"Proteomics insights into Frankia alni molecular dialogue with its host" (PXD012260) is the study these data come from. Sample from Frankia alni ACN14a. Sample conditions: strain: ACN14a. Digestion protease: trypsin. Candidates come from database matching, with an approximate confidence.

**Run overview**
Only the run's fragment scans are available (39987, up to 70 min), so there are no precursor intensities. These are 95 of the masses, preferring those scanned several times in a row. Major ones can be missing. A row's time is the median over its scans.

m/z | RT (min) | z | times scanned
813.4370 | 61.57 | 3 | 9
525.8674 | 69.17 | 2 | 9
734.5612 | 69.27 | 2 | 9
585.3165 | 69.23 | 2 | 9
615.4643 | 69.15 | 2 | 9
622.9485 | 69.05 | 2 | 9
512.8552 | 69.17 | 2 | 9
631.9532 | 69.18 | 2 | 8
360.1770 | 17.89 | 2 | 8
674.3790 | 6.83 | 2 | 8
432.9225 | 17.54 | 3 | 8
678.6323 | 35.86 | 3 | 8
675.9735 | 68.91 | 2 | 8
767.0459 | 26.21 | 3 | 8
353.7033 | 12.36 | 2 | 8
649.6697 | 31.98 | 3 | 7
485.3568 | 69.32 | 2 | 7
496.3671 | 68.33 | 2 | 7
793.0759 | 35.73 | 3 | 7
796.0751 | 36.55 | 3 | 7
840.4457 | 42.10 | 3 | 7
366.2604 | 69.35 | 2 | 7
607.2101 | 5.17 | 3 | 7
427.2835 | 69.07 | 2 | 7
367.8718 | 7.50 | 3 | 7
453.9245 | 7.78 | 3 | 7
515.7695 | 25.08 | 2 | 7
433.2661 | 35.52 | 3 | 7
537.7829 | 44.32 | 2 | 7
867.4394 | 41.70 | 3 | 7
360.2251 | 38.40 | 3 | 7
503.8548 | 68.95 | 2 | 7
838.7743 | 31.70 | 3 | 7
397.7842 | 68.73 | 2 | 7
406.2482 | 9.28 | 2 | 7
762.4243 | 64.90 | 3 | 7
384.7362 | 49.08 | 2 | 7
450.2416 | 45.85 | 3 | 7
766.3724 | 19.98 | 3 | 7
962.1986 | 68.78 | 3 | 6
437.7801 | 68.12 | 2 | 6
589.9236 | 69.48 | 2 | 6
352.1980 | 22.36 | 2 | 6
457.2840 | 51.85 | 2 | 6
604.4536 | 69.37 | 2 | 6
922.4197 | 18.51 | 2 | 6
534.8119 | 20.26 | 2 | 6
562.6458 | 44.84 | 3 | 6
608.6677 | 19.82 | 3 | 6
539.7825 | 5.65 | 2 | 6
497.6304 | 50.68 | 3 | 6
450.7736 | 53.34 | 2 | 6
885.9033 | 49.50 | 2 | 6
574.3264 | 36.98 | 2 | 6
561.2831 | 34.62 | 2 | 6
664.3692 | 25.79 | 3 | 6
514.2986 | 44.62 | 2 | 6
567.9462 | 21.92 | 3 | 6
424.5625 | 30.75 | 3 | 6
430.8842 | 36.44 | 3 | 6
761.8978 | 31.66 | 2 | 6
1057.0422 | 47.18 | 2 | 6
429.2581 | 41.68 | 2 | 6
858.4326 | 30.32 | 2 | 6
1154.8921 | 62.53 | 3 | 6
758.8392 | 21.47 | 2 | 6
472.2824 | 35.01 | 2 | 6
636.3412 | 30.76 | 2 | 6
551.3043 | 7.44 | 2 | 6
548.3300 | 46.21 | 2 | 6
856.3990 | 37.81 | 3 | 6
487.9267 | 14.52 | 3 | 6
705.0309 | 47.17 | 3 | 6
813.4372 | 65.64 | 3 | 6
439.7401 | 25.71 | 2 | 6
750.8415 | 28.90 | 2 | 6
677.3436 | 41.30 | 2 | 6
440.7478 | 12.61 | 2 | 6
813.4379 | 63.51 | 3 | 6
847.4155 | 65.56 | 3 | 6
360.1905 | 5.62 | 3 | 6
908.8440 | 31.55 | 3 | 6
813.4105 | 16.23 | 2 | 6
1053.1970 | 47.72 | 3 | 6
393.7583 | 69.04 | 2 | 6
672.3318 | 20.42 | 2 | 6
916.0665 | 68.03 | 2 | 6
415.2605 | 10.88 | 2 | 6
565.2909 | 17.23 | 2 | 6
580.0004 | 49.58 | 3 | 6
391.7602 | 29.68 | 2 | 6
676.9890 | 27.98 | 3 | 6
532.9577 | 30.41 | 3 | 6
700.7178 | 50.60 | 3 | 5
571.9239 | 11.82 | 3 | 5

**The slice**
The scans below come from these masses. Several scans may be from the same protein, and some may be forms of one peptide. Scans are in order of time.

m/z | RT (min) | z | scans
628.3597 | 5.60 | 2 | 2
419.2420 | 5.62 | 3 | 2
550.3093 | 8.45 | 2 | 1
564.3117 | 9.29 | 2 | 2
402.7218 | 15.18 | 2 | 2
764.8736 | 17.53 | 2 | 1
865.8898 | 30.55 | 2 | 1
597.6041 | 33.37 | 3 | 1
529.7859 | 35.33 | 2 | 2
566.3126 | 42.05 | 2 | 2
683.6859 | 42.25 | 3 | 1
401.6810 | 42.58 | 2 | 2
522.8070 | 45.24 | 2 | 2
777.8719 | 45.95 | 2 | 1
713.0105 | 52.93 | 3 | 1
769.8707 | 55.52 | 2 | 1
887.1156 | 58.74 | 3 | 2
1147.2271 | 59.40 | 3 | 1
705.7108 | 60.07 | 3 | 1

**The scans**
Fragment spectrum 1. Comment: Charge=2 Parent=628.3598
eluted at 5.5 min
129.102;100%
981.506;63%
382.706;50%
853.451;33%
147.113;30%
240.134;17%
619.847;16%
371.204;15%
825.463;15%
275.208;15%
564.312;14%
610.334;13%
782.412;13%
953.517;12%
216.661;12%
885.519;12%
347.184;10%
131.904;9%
Matches:
#1 RVDAPATAAQKK	99%
What each peak is: 129.102 y1-H2O, 981.506 b10, 382.706 b8-H2O²⁺, 853.451 b9, 147.113 y1, 240.134 int APA, 619.847 prec-NH3²⁺, 371.204 b3, 825.463 a9, 275.208 y2, 610.334 b6, 782.412 b8, 953.517 a10, 885.519 y9, 347.184 b7-H2O²⁺

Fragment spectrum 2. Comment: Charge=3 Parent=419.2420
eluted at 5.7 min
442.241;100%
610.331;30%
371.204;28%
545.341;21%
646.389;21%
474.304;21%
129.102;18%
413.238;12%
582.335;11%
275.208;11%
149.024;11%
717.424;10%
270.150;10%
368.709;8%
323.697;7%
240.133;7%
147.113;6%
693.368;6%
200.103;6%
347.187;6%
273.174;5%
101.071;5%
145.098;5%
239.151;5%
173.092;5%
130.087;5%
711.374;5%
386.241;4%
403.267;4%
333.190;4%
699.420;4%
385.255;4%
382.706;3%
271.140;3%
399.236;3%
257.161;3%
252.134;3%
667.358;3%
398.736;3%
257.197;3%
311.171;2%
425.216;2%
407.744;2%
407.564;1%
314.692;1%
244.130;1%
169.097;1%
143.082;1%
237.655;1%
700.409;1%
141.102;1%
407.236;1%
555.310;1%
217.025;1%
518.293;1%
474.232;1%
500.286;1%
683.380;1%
The same neutral mass as scan 1, in a different charge state and at about the same time. Recurring here: that scan's b3, b6, y1 and y2.
Matches:
#1 RVDAPATAAQKK	99%
What each peak is: 442.241 b4, 610.331 b6, 371.204 b3, 545.341 y5, 646.389 y6, 474.304 y4, 129.102 y1-H2O, 413.238 prec-H2O³⁺, 582.335 a6, 275.208 y2, 717.424 y7, 270.150 b5²⁺, 323.697 y6²⁺, 240.133 int APA, 147.113 y1, 693.368 b7-H2O, 200.103 int AQ, 347.187 b7-H2O²⁺, 273.174 y5²⁺, 101.071 imm(Q), 145.098 int AT-CO, 239.151 b2-NH3, 173.092 int AT, 130.087 y1-NH3, 711.374 b7, 386.241 y3-NH3, 403.267 y3, 699.420 y7-H2O, 385.255 y3-H2O, 382.706 b8-H2O²⁺, 271.140 int AAQ, 399.236 int AAQK, 257.161 int QK, 398.736 y8-H2O²⁺, 257.197 y2-H2O, 425.216 b4-NH3, 407.744 y8²⁺, 314.692 y6-H2O²⁺, 244.130 int ATA, 169.097 int AP, 143.082 int AA, 237.655 y4²⁺, 141.102 int AP-CO, 555.310 b11²⁺, 683.380 a7

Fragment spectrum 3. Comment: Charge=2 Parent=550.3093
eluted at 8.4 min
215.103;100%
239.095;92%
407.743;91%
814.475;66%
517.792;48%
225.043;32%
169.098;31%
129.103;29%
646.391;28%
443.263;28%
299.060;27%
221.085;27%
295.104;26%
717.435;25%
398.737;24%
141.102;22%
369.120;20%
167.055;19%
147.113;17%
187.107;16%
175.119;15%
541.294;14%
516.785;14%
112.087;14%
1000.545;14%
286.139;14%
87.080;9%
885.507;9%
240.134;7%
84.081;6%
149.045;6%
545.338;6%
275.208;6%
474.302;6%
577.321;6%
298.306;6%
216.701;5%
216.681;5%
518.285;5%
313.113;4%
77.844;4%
Against scan 2, this peptide measures about 156.10 Da lighter. The peaks in common include that scan's y1, y2, y4, y5, y6, y7 and y8²⁺. Shifted by that mass: that scan's b3 to 215.103 (b2 here), b4 to 286.139 (b3 here).
Matches:
#1 VDAPATAAQKK	99%
What each peak is: 215.103 b2, 407.743 y8²⁺, 814.475 y8, 169.098 int AP, 129.103 y1-H2O, 646.391 y6, 443.263 y9²⁺, 717.435 y7, 398.737 y8-H2O²⁺, 141.102 int AP-CO, 147.113 y1, 187.107 a2, 541.294 prec-H2O²⁺, 1000.545 y10, 286.139 b3, 885.507 y9, 240.134 int APA, 84.081 imm(K-NH3), 545.338 y5, 275.208 y2, 474.302 y4

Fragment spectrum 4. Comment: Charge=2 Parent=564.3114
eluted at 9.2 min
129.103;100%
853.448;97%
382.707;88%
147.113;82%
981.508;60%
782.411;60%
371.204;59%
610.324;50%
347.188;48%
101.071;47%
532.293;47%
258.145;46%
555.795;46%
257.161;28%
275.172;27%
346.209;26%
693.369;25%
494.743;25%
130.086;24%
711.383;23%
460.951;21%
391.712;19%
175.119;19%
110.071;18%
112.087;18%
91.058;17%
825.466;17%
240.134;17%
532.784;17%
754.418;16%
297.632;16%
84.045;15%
Against scan 2, the neutral mass is about 128.10 Da lighter. Recurring here: scan 2's b3, b6, b7 and y1. Moved by the same mass: that scan's y3 to 275.172 (y2 here), y4 to 346.209 (y3 here).
Matches:
#1 RVDAPATAAQK	99%
What each peak is: 129.103 y1-H2O, 853.448 b9, 382.707 b8-H2O²⁺, 147.113 y1, 981.508 b10, 782.411 b8, 371.204 b3, 610.324 b6, 347.188 b7-H2O²⁺, 101.071 imm(Q), 258.145 y2-NH3, 555.795 prec-NH3²⁺, 257.161 y2-H2O, 275.172 y2, 346.209 y3, 693.369 b7-H2O, 130.086 y1-NH3, 711.383 b7, 391.712 b8²⁺, 112.087 imm(R-NH3), 240.134 int APA, 754.418 a8, 84.045 imm(Q-NH3)

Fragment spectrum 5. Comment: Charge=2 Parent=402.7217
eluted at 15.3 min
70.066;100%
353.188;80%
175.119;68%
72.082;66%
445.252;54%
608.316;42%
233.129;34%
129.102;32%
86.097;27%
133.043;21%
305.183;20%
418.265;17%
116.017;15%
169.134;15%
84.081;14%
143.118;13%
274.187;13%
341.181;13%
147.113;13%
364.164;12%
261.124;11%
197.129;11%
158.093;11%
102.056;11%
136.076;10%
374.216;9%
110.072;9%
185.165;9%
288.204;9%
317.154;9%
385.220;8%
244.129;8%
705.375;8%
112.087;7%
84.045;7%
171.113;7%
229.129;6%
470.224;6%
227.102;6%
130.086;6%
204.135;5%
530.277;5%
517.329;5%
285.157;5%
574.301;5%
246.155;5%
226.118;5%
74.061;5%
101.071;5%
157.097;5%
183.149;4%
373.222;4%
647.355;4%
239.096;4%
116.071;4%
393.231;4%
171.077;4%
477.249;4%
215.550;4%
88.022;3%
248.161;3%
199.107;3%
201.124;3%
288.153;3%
Matches:
#1 VPYAQAR	99%
What each peak is: 70.066 imm(P), 353.188 y6²⁺, 175.119 y1, 72.082 imm(V), 445.252 y4, 608.316 y5, 233.129 int PY-CO, 169.134 a2, 261.124 int PY, 197.129 b2, 158.093 y1-NH3, 136.076 imm(Y), 374.216 y3, 705.375 y6, 112.087 imm(R-NH3), 84.045 imm(Q-NH3), 229.129 y2-NH3, 246.155 y2, 101.071 imm(Q)

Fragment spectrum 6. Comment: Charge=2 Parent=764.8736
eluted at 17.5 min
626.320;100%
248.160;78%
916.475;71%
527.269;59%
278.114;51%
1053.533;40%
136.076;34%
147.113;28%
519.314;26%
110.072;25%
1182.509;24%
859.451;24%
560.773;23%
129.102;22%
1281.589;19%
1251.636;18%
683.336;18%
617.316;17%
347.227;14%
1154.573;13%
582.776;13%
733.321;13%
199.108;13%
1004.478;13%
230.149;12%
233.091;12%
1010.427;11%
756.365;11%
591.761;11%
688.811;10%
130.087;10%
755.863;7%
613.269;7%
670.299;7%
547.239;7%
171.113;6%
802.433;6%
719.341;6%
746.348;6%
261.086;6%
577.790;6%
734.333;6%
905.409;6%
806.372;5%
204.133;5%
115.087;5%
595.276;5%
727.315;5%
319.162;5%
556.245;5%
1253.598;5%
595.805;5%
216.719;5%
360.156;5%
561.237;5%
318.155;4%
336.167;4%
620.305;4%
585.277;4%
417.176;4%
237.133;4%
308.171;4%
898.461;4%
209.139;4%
Matches:
#1 YNPTHGGPADTAVTK	99%
What each peak is: 626.320 y13²⁺, 248.160 y2, 916.475 y10, 527.269 y11²⁺, 278.114 b2, 1053.533 y11, 136.076 imm(Y), 147.113 y1, 519.314 y5, 110.072 imm(H), 1182.509 b12, 859.451 y9, 129.102 y1-H2O, 1281.589 b13, 1251.636 y13, 683.336 y14²⁺, 617.316 y6-NH3, 347.227 y3, 1154.573 y12, 199.108 int PT, 230.149 y2-H2O, 1010.427 b10, 756.365 prec-NH3²⁺, 591.761 b12²⁺, 130.087 y1-NH3, 755.863 prec-H2O²⁺, 613.269 b5, 670.299 b6, 547.239 b11-H2O²⁺, 171.113 int AV, 802.433 y8, 261.086 b2-NH3, 577.790 y12²⁺, 727.315 b7, 556.245 b11²⁺, 1253.598 a13, 318.155 int PTH-H2O, 336.167 int PTH, 585.277 a5, 898.461 y10-H2O

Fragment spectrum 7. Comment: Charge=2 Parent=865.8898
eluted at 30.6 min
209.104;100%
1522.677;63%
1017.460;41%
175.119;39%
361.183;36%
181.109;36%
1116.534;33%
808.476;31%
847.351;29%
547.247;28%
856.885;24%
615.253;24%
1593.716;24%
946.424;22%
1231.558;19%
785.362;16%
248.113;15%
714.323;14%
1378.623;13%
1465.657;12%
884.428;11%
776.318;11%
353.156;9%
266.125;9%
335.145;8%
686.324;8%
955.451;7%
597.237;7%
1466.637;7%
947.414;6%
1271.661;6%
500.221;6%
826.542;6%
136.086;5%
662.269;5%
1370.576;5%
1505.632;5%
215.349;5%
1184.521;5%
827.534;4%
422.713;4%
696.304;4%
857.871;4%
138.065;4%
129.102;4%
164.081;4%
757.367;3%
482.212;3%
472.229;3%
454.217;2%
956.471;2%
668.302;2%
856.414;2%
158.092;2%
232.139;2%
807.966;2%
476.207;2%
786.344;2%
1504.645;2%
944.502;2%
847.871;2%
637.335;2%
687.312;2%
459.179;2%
Matches:
#1 HAGSFDVAVANDADADR	99%
What each peak is: 209.104 b2, 1522.677 y15, 1017.460 y10, 175.119 y1, 361.183 y3, 181.109 a2, 1116.534 y11, 847.351 y8, 547.247 y5, 856.885 prec-H2O²⁺, 615.253 b6, 1593.716 y16, 946.424 y9, 1231.558 y12, 785.362 b8, 248.113 b3-H2O, 714.323 b7, 1378.623 y13, 1465.657 y14, 884.428 b9, 776.318 y7, 353.156 b4, 266.125 b3, 335.145 b4-H2O, 686.324 a7, 597.237 b6-H2O, 500.221 b5, 662.269 y6, 696.304 b7-H2O, 757.367 a8, 482.212 b5-H2O, 472.229 a5, 158.092 y1-NH3, 476.207 y4, 459.179 y4-NH3

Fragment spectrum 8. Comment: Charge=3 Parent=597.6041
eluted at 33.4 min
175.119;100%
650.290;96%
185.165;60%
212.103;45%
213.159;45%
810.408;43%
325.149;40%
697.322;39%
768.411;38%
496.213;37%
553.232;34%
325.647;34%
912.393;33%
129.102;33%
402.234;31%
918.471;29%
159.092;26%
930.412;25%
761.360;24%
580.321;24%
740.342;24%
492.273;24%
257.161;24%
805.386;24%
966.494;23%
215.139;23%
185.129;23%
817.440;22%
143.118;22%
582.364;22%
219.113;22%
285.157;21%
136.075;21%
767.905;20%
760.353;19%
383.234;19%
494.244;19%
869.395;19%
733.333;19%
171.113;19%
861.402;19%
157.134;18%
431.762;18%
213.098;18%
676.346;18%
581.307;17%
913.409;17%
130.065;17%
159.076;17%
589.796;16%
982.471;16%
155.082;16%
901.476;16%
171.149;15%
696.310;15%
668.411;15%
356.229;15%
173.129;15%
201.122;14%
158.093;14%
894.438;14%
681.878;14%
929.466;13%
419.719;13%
Matches:
#1 AVWHDSFSPNPGPGEHG	90%
What each peak is: 650.290 y7, 212.103 int GPG, 496.213 y5, 553.232 y6, 325.647 y7²⁺, 912.393 b8-H2O, 159.092 imm(W), 930.412 b8, 143.118 a2, 494.244 b4, 171.113 b2, 213.098 y2, 696.310 b6

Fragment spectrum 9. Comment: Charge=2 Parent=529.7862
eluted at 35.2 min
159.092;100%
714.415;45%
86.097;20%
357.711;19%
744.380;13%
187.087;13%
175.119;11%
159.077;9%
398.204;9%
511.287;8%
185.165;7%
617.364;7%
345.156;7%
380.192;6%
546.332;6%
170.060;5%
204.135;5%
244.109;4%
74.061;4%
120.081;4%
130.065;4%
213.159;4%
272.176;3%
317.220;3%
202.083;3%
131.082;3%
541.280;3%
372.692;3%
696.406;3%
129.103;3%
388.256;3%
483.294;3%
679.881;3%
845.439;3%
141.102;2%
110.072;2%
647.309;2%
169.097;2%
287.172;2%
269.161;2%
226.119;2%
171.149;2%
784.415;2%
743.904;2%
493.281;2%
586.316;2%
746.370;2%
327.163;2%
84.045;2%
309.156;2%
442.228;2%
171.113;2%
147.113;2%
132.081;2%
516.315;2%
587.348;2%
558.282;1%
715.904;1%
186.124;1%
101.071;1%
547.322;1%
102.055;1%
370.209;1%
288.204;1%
Matches:
#1 TGWPAGTAIGK	99%
What each peak is: 159.092 imm(W), 714.415 y8, 86.097 imm(L/I), 357.711 y8²⁺, 159.077 b2, 398.204 int PAGTA, 511.287 int PAGTAI, 617.364 y7, 345.156 b3, 546.332 y6, 204.135 y2, 244.109 int GW, 74.061 a1, 317.220 y3, 131.082 a2, 696.406 y8-H2O, 129.103 y1-H2O, 388.256 y4, 141.102 int PA-CO, 169.097 int PA, 226.119 int PAG, 171.113 int IG, 147.113 y1, 186.124 y2-H2O

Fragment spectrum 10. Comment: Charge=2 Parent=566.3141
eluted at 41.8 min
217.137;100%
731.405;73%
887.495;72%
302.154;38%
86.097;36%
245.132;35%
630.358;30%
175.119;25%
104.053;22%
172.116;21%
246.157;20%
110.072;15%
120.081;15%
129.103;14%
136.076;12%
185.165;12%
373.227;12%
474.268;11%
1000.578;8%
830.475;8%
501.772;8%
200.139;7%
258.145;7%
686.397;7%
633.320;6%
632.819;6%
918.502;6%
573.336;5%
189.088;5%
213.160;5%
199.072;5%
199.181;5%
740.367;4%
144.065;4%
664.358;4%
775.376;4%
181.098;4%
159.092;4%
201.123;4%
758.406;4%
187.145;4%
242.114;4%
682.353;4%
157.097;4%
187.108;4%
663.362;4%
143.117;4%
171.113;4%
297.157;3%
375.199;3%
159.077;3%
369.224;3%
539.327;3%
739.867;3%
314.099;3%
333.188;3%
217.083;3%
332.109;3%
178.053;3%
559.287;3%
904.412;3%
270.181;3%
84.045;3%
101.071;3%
Matches:
#1 MLGVTGVVEAR	99%
What each peak is: 217.137 a2, 731.405 y7, 887.495 y9, 302.154 b3, 86.097 imm(L/I), 245.132 b2, 630.358 y6, 175.119 y1, 104.053 imm(M), 246.157 y2, 129.103 int GV-CO, 474.268 y4, 1000.578 y10, 830.475 y8, 258.145 int GVT, 573.336 y5, 201.123 int VT, 157.097 int GV, 143.117 int LG-CO, 171.113 int LG, 375.199 y3, 159.077 int TG, 559.287 b6, 270.181 int LGV, 84.045 imm(E-H2O)

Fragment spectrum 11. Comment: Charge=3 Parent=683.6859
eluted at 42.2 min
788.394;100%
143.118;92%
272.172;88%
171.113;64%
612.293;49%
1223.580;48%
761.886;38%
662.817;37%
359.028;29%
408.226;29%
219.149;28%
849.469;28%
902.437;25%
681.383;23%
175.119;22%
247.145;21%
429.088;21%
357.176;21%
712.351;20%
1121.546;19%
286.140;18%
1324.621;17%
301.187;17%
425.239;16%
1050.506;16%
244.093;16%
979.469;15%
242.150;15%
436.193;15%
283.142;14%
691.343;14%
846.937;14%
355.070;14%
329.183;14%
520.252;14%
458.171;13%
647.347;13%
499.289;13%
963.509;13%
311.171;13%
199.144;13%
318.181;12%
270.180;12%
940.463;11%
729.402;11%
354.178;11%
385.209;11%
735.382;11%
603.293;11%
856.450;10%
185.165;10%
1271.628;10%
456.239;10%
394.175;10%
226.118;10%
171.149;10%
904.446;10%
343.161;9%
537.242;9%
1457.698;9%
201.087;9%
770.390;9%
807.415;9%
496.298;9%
Matches:
#1 GLADGIVVTPSHNPPADGGFK	99%
What each peak is: 788.394 y8, 143.118 a2, 171.113 b2, 612.293 y12²⁺, 1223.580 y12, 761.886 y15²⁺, 662.817 y13²⁺, 408.226 y4, 902.437 y9, 357.176 b4, 712.351 y14²⁺, 286.140 int DGI, 1324.621 y13, 244.093 int ADG, 242.150 b3, 436.193 int PSHN, 691.343 y7, 846.937 y17²⁺, 329.183 a4, 520.252 y10²⁺, 199.144 int VV, 270.180 int GIV, 385.209 int DGIV, 603.293 y12-H2O²⁺, 171.149 int VV-CO, 904.446 y18²⁺, 770.390 y8-H2O
Further peaks fit a co-eluting peptide: YFM(+15.99)PQQFENPANAAIHR/3 at m/z 683.99, with 175.119 y1, 458.171 b3, 496.298 y4, 681.383 y6, 849.469 y8, 963.509 y9

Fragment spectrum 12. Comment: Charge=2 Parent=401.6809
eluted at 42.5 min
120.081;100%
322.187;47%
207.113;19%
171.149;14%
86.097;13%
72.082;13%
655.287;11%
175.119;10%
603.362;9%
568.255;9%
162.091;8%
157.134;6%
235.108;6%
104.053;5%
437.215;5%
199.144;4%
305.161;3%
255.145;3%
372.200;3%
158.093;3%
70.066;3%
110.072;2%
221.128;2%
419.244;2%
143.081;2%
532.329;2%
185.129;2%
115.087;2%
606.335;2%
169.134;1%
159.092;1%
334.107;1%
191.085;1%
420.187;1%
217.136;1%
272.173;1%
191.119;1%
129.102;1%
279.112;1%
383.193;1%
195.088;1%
Matches: no confident match

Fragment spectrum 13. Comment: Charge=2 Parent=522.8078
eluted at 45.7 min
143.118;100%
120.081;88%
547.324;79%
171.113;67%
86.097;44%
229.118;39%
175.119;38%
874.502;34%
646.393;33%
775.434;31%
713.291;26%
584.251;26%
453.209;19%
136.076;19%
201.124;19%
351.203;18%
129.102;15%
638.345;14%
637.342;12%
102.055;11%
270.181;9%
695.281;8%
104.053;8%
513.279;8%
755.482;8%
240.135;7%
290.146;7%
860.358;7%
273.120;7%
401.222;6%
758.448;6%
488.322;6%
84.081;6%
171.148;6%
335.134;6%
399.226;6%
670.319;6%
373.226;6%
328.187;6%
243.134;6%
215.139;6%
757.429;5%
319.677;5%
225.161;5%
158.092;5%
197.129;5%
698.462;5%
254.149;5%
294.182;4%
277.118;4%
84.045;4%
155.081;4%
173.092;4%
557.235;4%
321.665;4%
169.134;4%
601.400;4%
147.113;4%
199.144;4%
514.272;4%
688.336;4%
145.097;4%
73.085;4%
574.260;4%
Matches:
#1 AVVEVPVGFK	99%
What each peak is: 143.118 a2, 120.081 imm(F), 547.324 y5, 171.113 b2, 229.118 int VE, 874.502 y8, 646.393 y6, 775.434 y7, 201.124 int VE-CO, 351.203 y3, 129.102 y1-H2O, 102.055 imm(E), 270.181 b3, 84.081 imm(K-NH3), 171.148 int VV-CO, 399.226 b4, 328.187 int VVE, 757.429 y7-H2O, 197.129 int VP, 254.149 int PVG, 294.182 y2, 84.045 imm(E-H2O), 169.134 int VP-CO, 147.113 y1, 199.144 int VV

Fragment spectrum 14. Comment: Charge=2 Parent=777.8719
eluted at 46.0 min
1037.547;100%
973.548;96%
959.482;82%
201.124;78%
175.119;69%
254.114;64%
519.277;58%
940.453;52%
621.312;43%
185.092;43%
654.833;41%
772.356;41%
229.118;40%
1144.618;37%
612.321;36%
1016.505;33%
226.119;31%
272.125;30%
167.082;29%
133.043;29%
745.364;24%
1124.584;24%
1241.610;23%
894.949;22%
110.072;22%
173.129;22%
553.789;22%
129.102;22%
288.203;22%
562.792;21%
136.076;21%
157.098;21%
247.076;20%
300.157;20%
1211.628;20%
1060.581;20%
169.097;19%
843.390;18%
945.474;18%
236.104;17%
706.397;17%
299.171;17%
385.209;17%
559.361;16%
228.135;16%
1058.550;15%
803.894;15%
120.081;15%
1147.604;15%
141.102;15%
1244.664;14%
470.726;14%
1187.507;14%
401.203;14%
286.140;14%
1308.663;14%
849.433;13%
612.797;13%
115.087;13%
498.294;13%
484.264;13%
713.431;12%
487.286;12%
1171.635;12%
Matches:
#1 MDPSSPYAM(+15.99)ASLLR	99%
What each peak is: 1037.547 y9, 973.548 y9-CH4SO, 175.119 y1, 254.114 int PSS-H2O, 519.277 y9²⁺, 654.833 y12²⁺, 272.125 int PSS, 1124.584 y10, 553.789 y10-H2O²⁺, 288.203 y2, 562.792 y10²⁺, 136.076 imm(Y), 247.076 b2, 1211.628 y11, 1060.581 y10-CH4SO, 706.397 y6, 559.361 y5, 1244.664 y12-CH4SO, 1308.663 y12, 713.431 y7-CH4SO

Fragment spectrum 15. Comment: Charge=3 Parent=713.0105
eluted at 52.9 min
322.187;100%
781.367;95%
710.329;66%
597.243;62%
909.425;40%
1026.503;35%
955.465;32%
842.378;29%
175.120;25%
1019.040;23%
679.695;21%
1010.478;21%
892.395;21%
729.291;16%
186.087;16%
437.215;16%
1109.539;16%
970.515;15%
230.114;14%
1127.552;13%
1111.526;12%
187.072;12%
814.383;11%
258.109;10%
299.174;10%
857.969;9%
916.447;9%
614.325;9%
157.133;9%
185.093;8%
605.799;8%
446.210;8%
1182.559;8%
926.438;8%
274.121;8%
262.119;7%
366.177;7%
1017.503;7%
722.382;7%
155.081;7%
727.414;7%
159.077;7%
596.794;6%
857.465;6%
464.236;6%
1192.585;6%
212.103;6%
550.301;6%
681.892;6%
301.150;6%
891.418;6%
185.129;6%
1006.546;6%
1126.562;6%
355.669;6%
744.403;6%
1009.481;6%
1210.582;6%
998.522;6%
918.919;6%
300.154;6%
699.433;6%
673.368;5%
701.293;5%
Matches:
#1 GSFNADHILATTQAIC(+57.02)DFR	99%
What each peak is: 322.187 y2, 781.367 y6, 710.329 y5, 597.243 y4, 909.425 y7, 1026.503 b10, 955.465 b9, 842.378 b8, 175.120 y1, 1010.478 y8, 892.395 y7-NH3, 729.291 b7, 186.087 int NA, 437.215 y3, 1109.539 b11-H2O, 230.114 int TQ, 1127.552 b11, 1111.526 y9, 187.072 int AD, 814.383 a8, 157.133 int LA-CO, 605.799 b12-H2O²⁺, 446.210 y7-H2O²⁺, 1182.559 y10, 274.121 b3-H2O, 262.119 int FN, 366.177 int DHI, 159.077 int AD-CO, 212.103 int TQ-H2O, 301.150 int TQA, 891.418 y7-H2O, 185.129 int LA, 355.669 y5²⁺, 1009.481 b10-NH3, 1210.582 b12-H2O

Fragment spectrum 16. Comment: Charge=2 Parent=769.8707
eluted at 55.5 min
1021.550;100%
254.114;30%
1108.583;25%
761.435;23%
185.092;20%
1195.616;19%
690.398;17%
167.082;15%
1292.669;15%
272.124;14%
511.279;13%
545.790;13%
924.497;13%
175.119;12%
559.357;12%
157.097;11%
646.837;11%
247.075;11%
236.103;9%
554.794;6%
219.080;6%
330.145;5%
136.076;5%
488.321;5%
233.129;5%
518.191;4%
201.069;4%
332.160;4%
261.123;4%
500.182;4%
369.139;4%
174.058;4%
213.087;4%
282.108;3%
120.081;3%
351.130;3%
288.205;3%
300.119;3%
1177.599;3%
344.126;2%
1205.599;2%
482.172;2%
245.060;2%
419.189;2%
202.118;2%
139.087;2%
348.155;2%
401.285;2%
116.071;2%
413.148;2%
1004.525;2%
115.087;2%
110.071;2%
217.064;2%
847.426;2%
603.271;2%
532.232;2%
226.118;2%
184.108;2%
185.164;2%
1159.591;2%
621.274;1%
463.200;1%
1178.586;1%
Compared with scan 14, the neutral mass is about 16.00 Da lighter. Shared peaks include that scan's b2, y1, y2 and y5. Shifted by that mass, divided by the ion's charge: scan 14's y6 to 690.398, y9 to 1021.550, y9²⁺ to 511.279, y10 to 1108.583, y10²⁺ to 554.794.
Matches:
#1 MDPSSPYAMASLLR	99%
What each peak is: 1021.550 y9, 254.114 int PSS-H2O, 1108.583 y10, 761.435 y7, 185.092 int PS, 1195.616 y11, 690.398 y6, 167.082 int PS-H2O, 1292.669 y12, 272.124 int PSS, 511.279 y9²⁺, 545.790 y10-H2O²⁺, 924.497 y8, 175.119 y1, 559.357 y5, 157.097 int PS-CO, 646.837 y12²⁺, 247.075 b2, 554.794 y10²⁺, 219.080 a2, 330.145 int SPY-H2O, 136.076 imm(Y), 488.321 y4, 233.129 int PY-CO, 518.191 b5, 332.160 int PYA, 261.123 int PY, 500.182 b5-H2O, 213.087 int DP, 282.108 int DPS-H2O, 288.205 y2, 300.119 int DPS, 1177.599 y11-H2O, 344.126 b3, 348.155 int SPY, 401.285 y3, 413.148 b4-H2O, 1004.525 y9-NH3, 621.274 int PYAMAS, 463.200 int PYAM, 1178.586 y11-NH3

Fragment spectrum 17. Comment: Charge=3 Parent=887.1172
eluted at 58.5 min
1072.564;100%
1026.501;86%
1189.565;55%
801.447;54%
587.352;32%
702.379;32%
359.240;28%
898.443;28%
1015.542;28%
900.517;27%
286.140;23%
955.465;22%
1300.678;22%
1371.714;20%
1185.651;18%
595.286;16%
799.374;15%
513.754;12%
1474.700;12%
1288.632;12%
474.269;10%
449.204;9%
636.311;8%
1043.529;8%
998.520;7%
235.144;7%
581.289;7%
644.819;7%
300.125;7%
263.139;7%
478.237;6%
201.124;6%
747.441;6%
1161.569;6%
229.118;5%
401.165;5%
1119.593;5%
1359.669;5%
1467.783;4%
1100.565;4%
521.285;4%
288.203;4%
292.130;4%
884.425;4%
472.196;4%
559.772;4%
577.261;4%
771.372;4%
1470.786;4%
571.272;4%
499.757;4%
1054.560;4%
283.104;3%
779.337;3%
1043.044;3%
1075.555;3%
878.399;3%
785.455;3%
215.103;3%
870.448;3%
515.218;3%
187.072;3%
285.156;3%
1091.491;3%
Matches:
#1 AAAAVHDYVGAYVADLGDVVDLDAIR	99%
What each peak is: 1072.564 y10, 1026.501 b11, 1189.565 b12, 801.447 y7, 587.352 y5, 702.379 y6, 359.240 y3, 898.443 b9, 1015.542 y9, 900.517 y8, 286.140 int VAD, 955.465 b10, 1300.678 y12, 1371.714 y13, 1185.651 y11, 595.286 b12²⁺, 799.374 b8, 513.754 b11²⁺, 1474.700 b15, 1288.632 b13, 474.269 y4, 449.204 int YVAD, 636.311 b7, 998.520 y9-NH3, 235.144 int YV-CO, 644.819 b13²⁺, 263.139 int YV, 478.237 b10²⁺, 201.124 int DL-CO, 1161.569 a12, 229.118 int DL, 401.165 int DLGD, 1359.669 b14, 521.285 b6, 288.203 y2, 292.130 int GAY, 1470.786 y14, 499.757 y9-NH3²⁺, 1054.560 y10-H2O, 215.103 int DV, 870.448 a9, 187.072 int AD, 285.156 b4

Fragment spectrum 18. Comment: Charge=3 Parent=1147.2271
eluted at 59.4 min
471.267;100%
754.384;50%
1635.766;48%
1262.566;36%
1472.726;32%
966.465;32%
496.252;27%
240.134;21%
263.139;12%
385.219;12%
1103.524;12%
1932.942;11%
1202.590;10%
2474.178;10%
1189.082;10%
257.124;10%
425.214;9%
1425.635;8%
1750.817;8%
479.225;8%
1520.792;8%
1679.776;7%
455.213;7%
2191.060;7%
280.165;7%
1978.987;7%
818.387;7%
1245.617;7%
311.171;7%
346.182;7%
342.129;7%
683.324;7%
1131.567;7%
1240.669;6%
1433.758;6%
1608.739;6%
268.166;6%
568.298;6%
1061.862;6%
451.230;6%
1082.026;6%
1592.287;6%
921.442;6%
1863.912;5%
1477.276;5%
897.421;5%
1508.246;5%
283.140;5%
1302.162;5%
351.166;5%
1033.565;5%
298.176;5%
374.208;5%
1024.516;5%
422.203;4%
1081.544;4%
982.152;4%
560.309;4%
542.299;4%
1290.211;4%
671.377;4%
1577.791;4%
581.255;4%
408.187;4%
Matches:
#1 AGQPAAPEDLIDVDALLAAYQDVHPDPADPAQR	99%
What each peak is: 471.267 y4, 754.384 y7, 1472.726 y27²⁺, 966.465 y9, 496.252 b6, 240.134 int PAA, 1103.524 y10, 1202.590 y11, 1189.082 y22²⁺, 257.124 b3, 425.214 b5, 1750.817 y16, 479.225 b6-NH3, 1679.776 y15, 455.213 int PEDL, 1245.617 y23²⁺, 342.129 int PED, 683.324 int PEDLID, 1131.567 y21²⁺, 1608.739 y14, 568.298 int PEDLI, 1061.862 y30³⁺, 1082.026 y20²⁺, 1592.287 y30²⁺, 1863.912 y17, 1508.246 y28²⁺, 283.140 int GQP, 1302.162 y24²⁺, 1024.516 y19²⁺, 581.255 int PAAPED, 408.187 b5-NH3

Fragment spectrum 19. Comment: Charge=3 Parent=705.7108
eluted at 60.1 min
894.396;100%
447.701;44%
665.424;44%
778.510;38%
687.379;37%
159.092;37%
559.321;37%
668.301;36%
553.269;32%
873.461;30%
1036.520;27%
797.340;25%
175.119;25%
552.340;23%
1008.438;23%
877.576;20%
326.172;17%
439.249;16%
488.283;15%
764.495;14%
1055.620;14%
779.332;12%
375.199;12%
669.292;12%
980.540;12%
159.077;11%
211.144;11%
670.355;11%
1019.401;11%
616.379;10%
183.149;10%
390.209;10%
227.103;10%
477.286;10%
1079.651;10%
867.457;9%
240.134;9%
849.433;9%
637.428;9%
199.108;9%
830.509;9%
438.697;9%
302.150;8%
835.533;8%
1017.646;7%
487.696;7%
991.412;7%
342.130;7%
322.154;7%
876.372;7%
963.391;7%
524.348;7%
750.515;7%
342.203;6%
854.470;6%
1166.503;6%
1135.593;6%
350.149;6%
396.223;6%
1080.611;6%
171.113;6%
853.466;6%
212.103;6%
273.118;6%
Matches:
#1 IGVDPLGGASLVYWQALAER	99%
What each peak is: 687.379 y6, 159.092 imm(W), 559.321 y5, 873.461 y7, 1036.520 y8, 175.119 y1, 326.172 int DPL, 488.283 y4, 375.199 y3, 980.540 b11, 670.355 y6-NH3, 867.457 b10, 1135.593 y9, 396.223 int PLGGA, 171.113 b2, 273.118 int GGAS
Further peaks fit a co-eluting peptide: LPLDLLLVASANPEDYTNR/3 at m/z 705.38, with 211.144 b2, 390.209 y3, 552.340 b5, 553.269 y4, 665.424 b6, 668.301 y5, 778.510 b7, 797.340 y6, 877.576 b8, 894.396 y7, 1008.438 y8, 1166.503 y10

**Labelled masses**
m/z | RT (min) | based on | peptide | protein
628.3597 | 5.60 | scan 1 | RVDAPATAAQKK | pgm
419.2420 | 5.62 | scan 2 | RVDAPATAAQKK | pgm
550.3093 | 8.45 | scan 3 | VDAPATAAQKK | pgm
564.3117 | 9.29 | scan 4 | RVDAPATAAQK | pgm
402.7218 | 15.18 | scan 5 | VPYAQAR | pgm
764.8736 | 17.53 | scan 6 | YNPTHGGPADTAVTK | pgm
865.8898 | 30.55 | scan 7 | HAGSFDVAVANDADADR | pgm
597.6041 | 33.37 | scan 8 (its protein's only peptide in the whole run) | AVWHDSFSPNPGPGEHG | DUF2231 domain-containing protein (Q0RD81) (rests on one peptide)
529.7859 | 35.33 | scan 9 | TGWPAGTAIGK | pgm
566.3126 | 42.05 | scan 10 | MLGVTGVVEAR | lepA
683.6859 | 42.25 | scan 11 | GLADGIVVTPSHNPPADGGFK | pgm
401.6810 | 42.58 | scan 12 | no label | -
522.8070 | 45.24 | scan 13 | AVVEVPVGFK | pgm
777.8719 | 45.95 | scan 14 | MDPSSPYAM(+15.99)ASLLR | pgm
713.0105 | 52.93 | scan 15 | GSFNADHILATTQAIC(+57.02)DFR | pgm
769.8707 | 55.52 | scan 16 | MDPSSPYAMASLLR | pgm
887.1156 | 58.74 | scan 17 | AAAAVHDYVGAYVADLGDVVDLDAIR | pgm
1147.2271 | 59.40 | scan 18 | AGQPAAPEDLIDVDALLAAYQDVHPDPADPAQR | pgm
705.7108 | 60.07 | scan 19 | IGVDPLGGASLVYWQALAER | pgm

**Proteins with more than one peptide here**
- Scans 1, 2, 3, 4, 5, 6, 7, 9, 11, 13, 14, 15, 16, 17, 18 and 19: 14 peptides of Phosphoglucomutase (pgm, Q0RPE8). These scans cover residues 7-39, 54-72, 146-181, 201-233, 239-258, 287-317, 346-356, 374-383 and 456-467 of its 555 residues.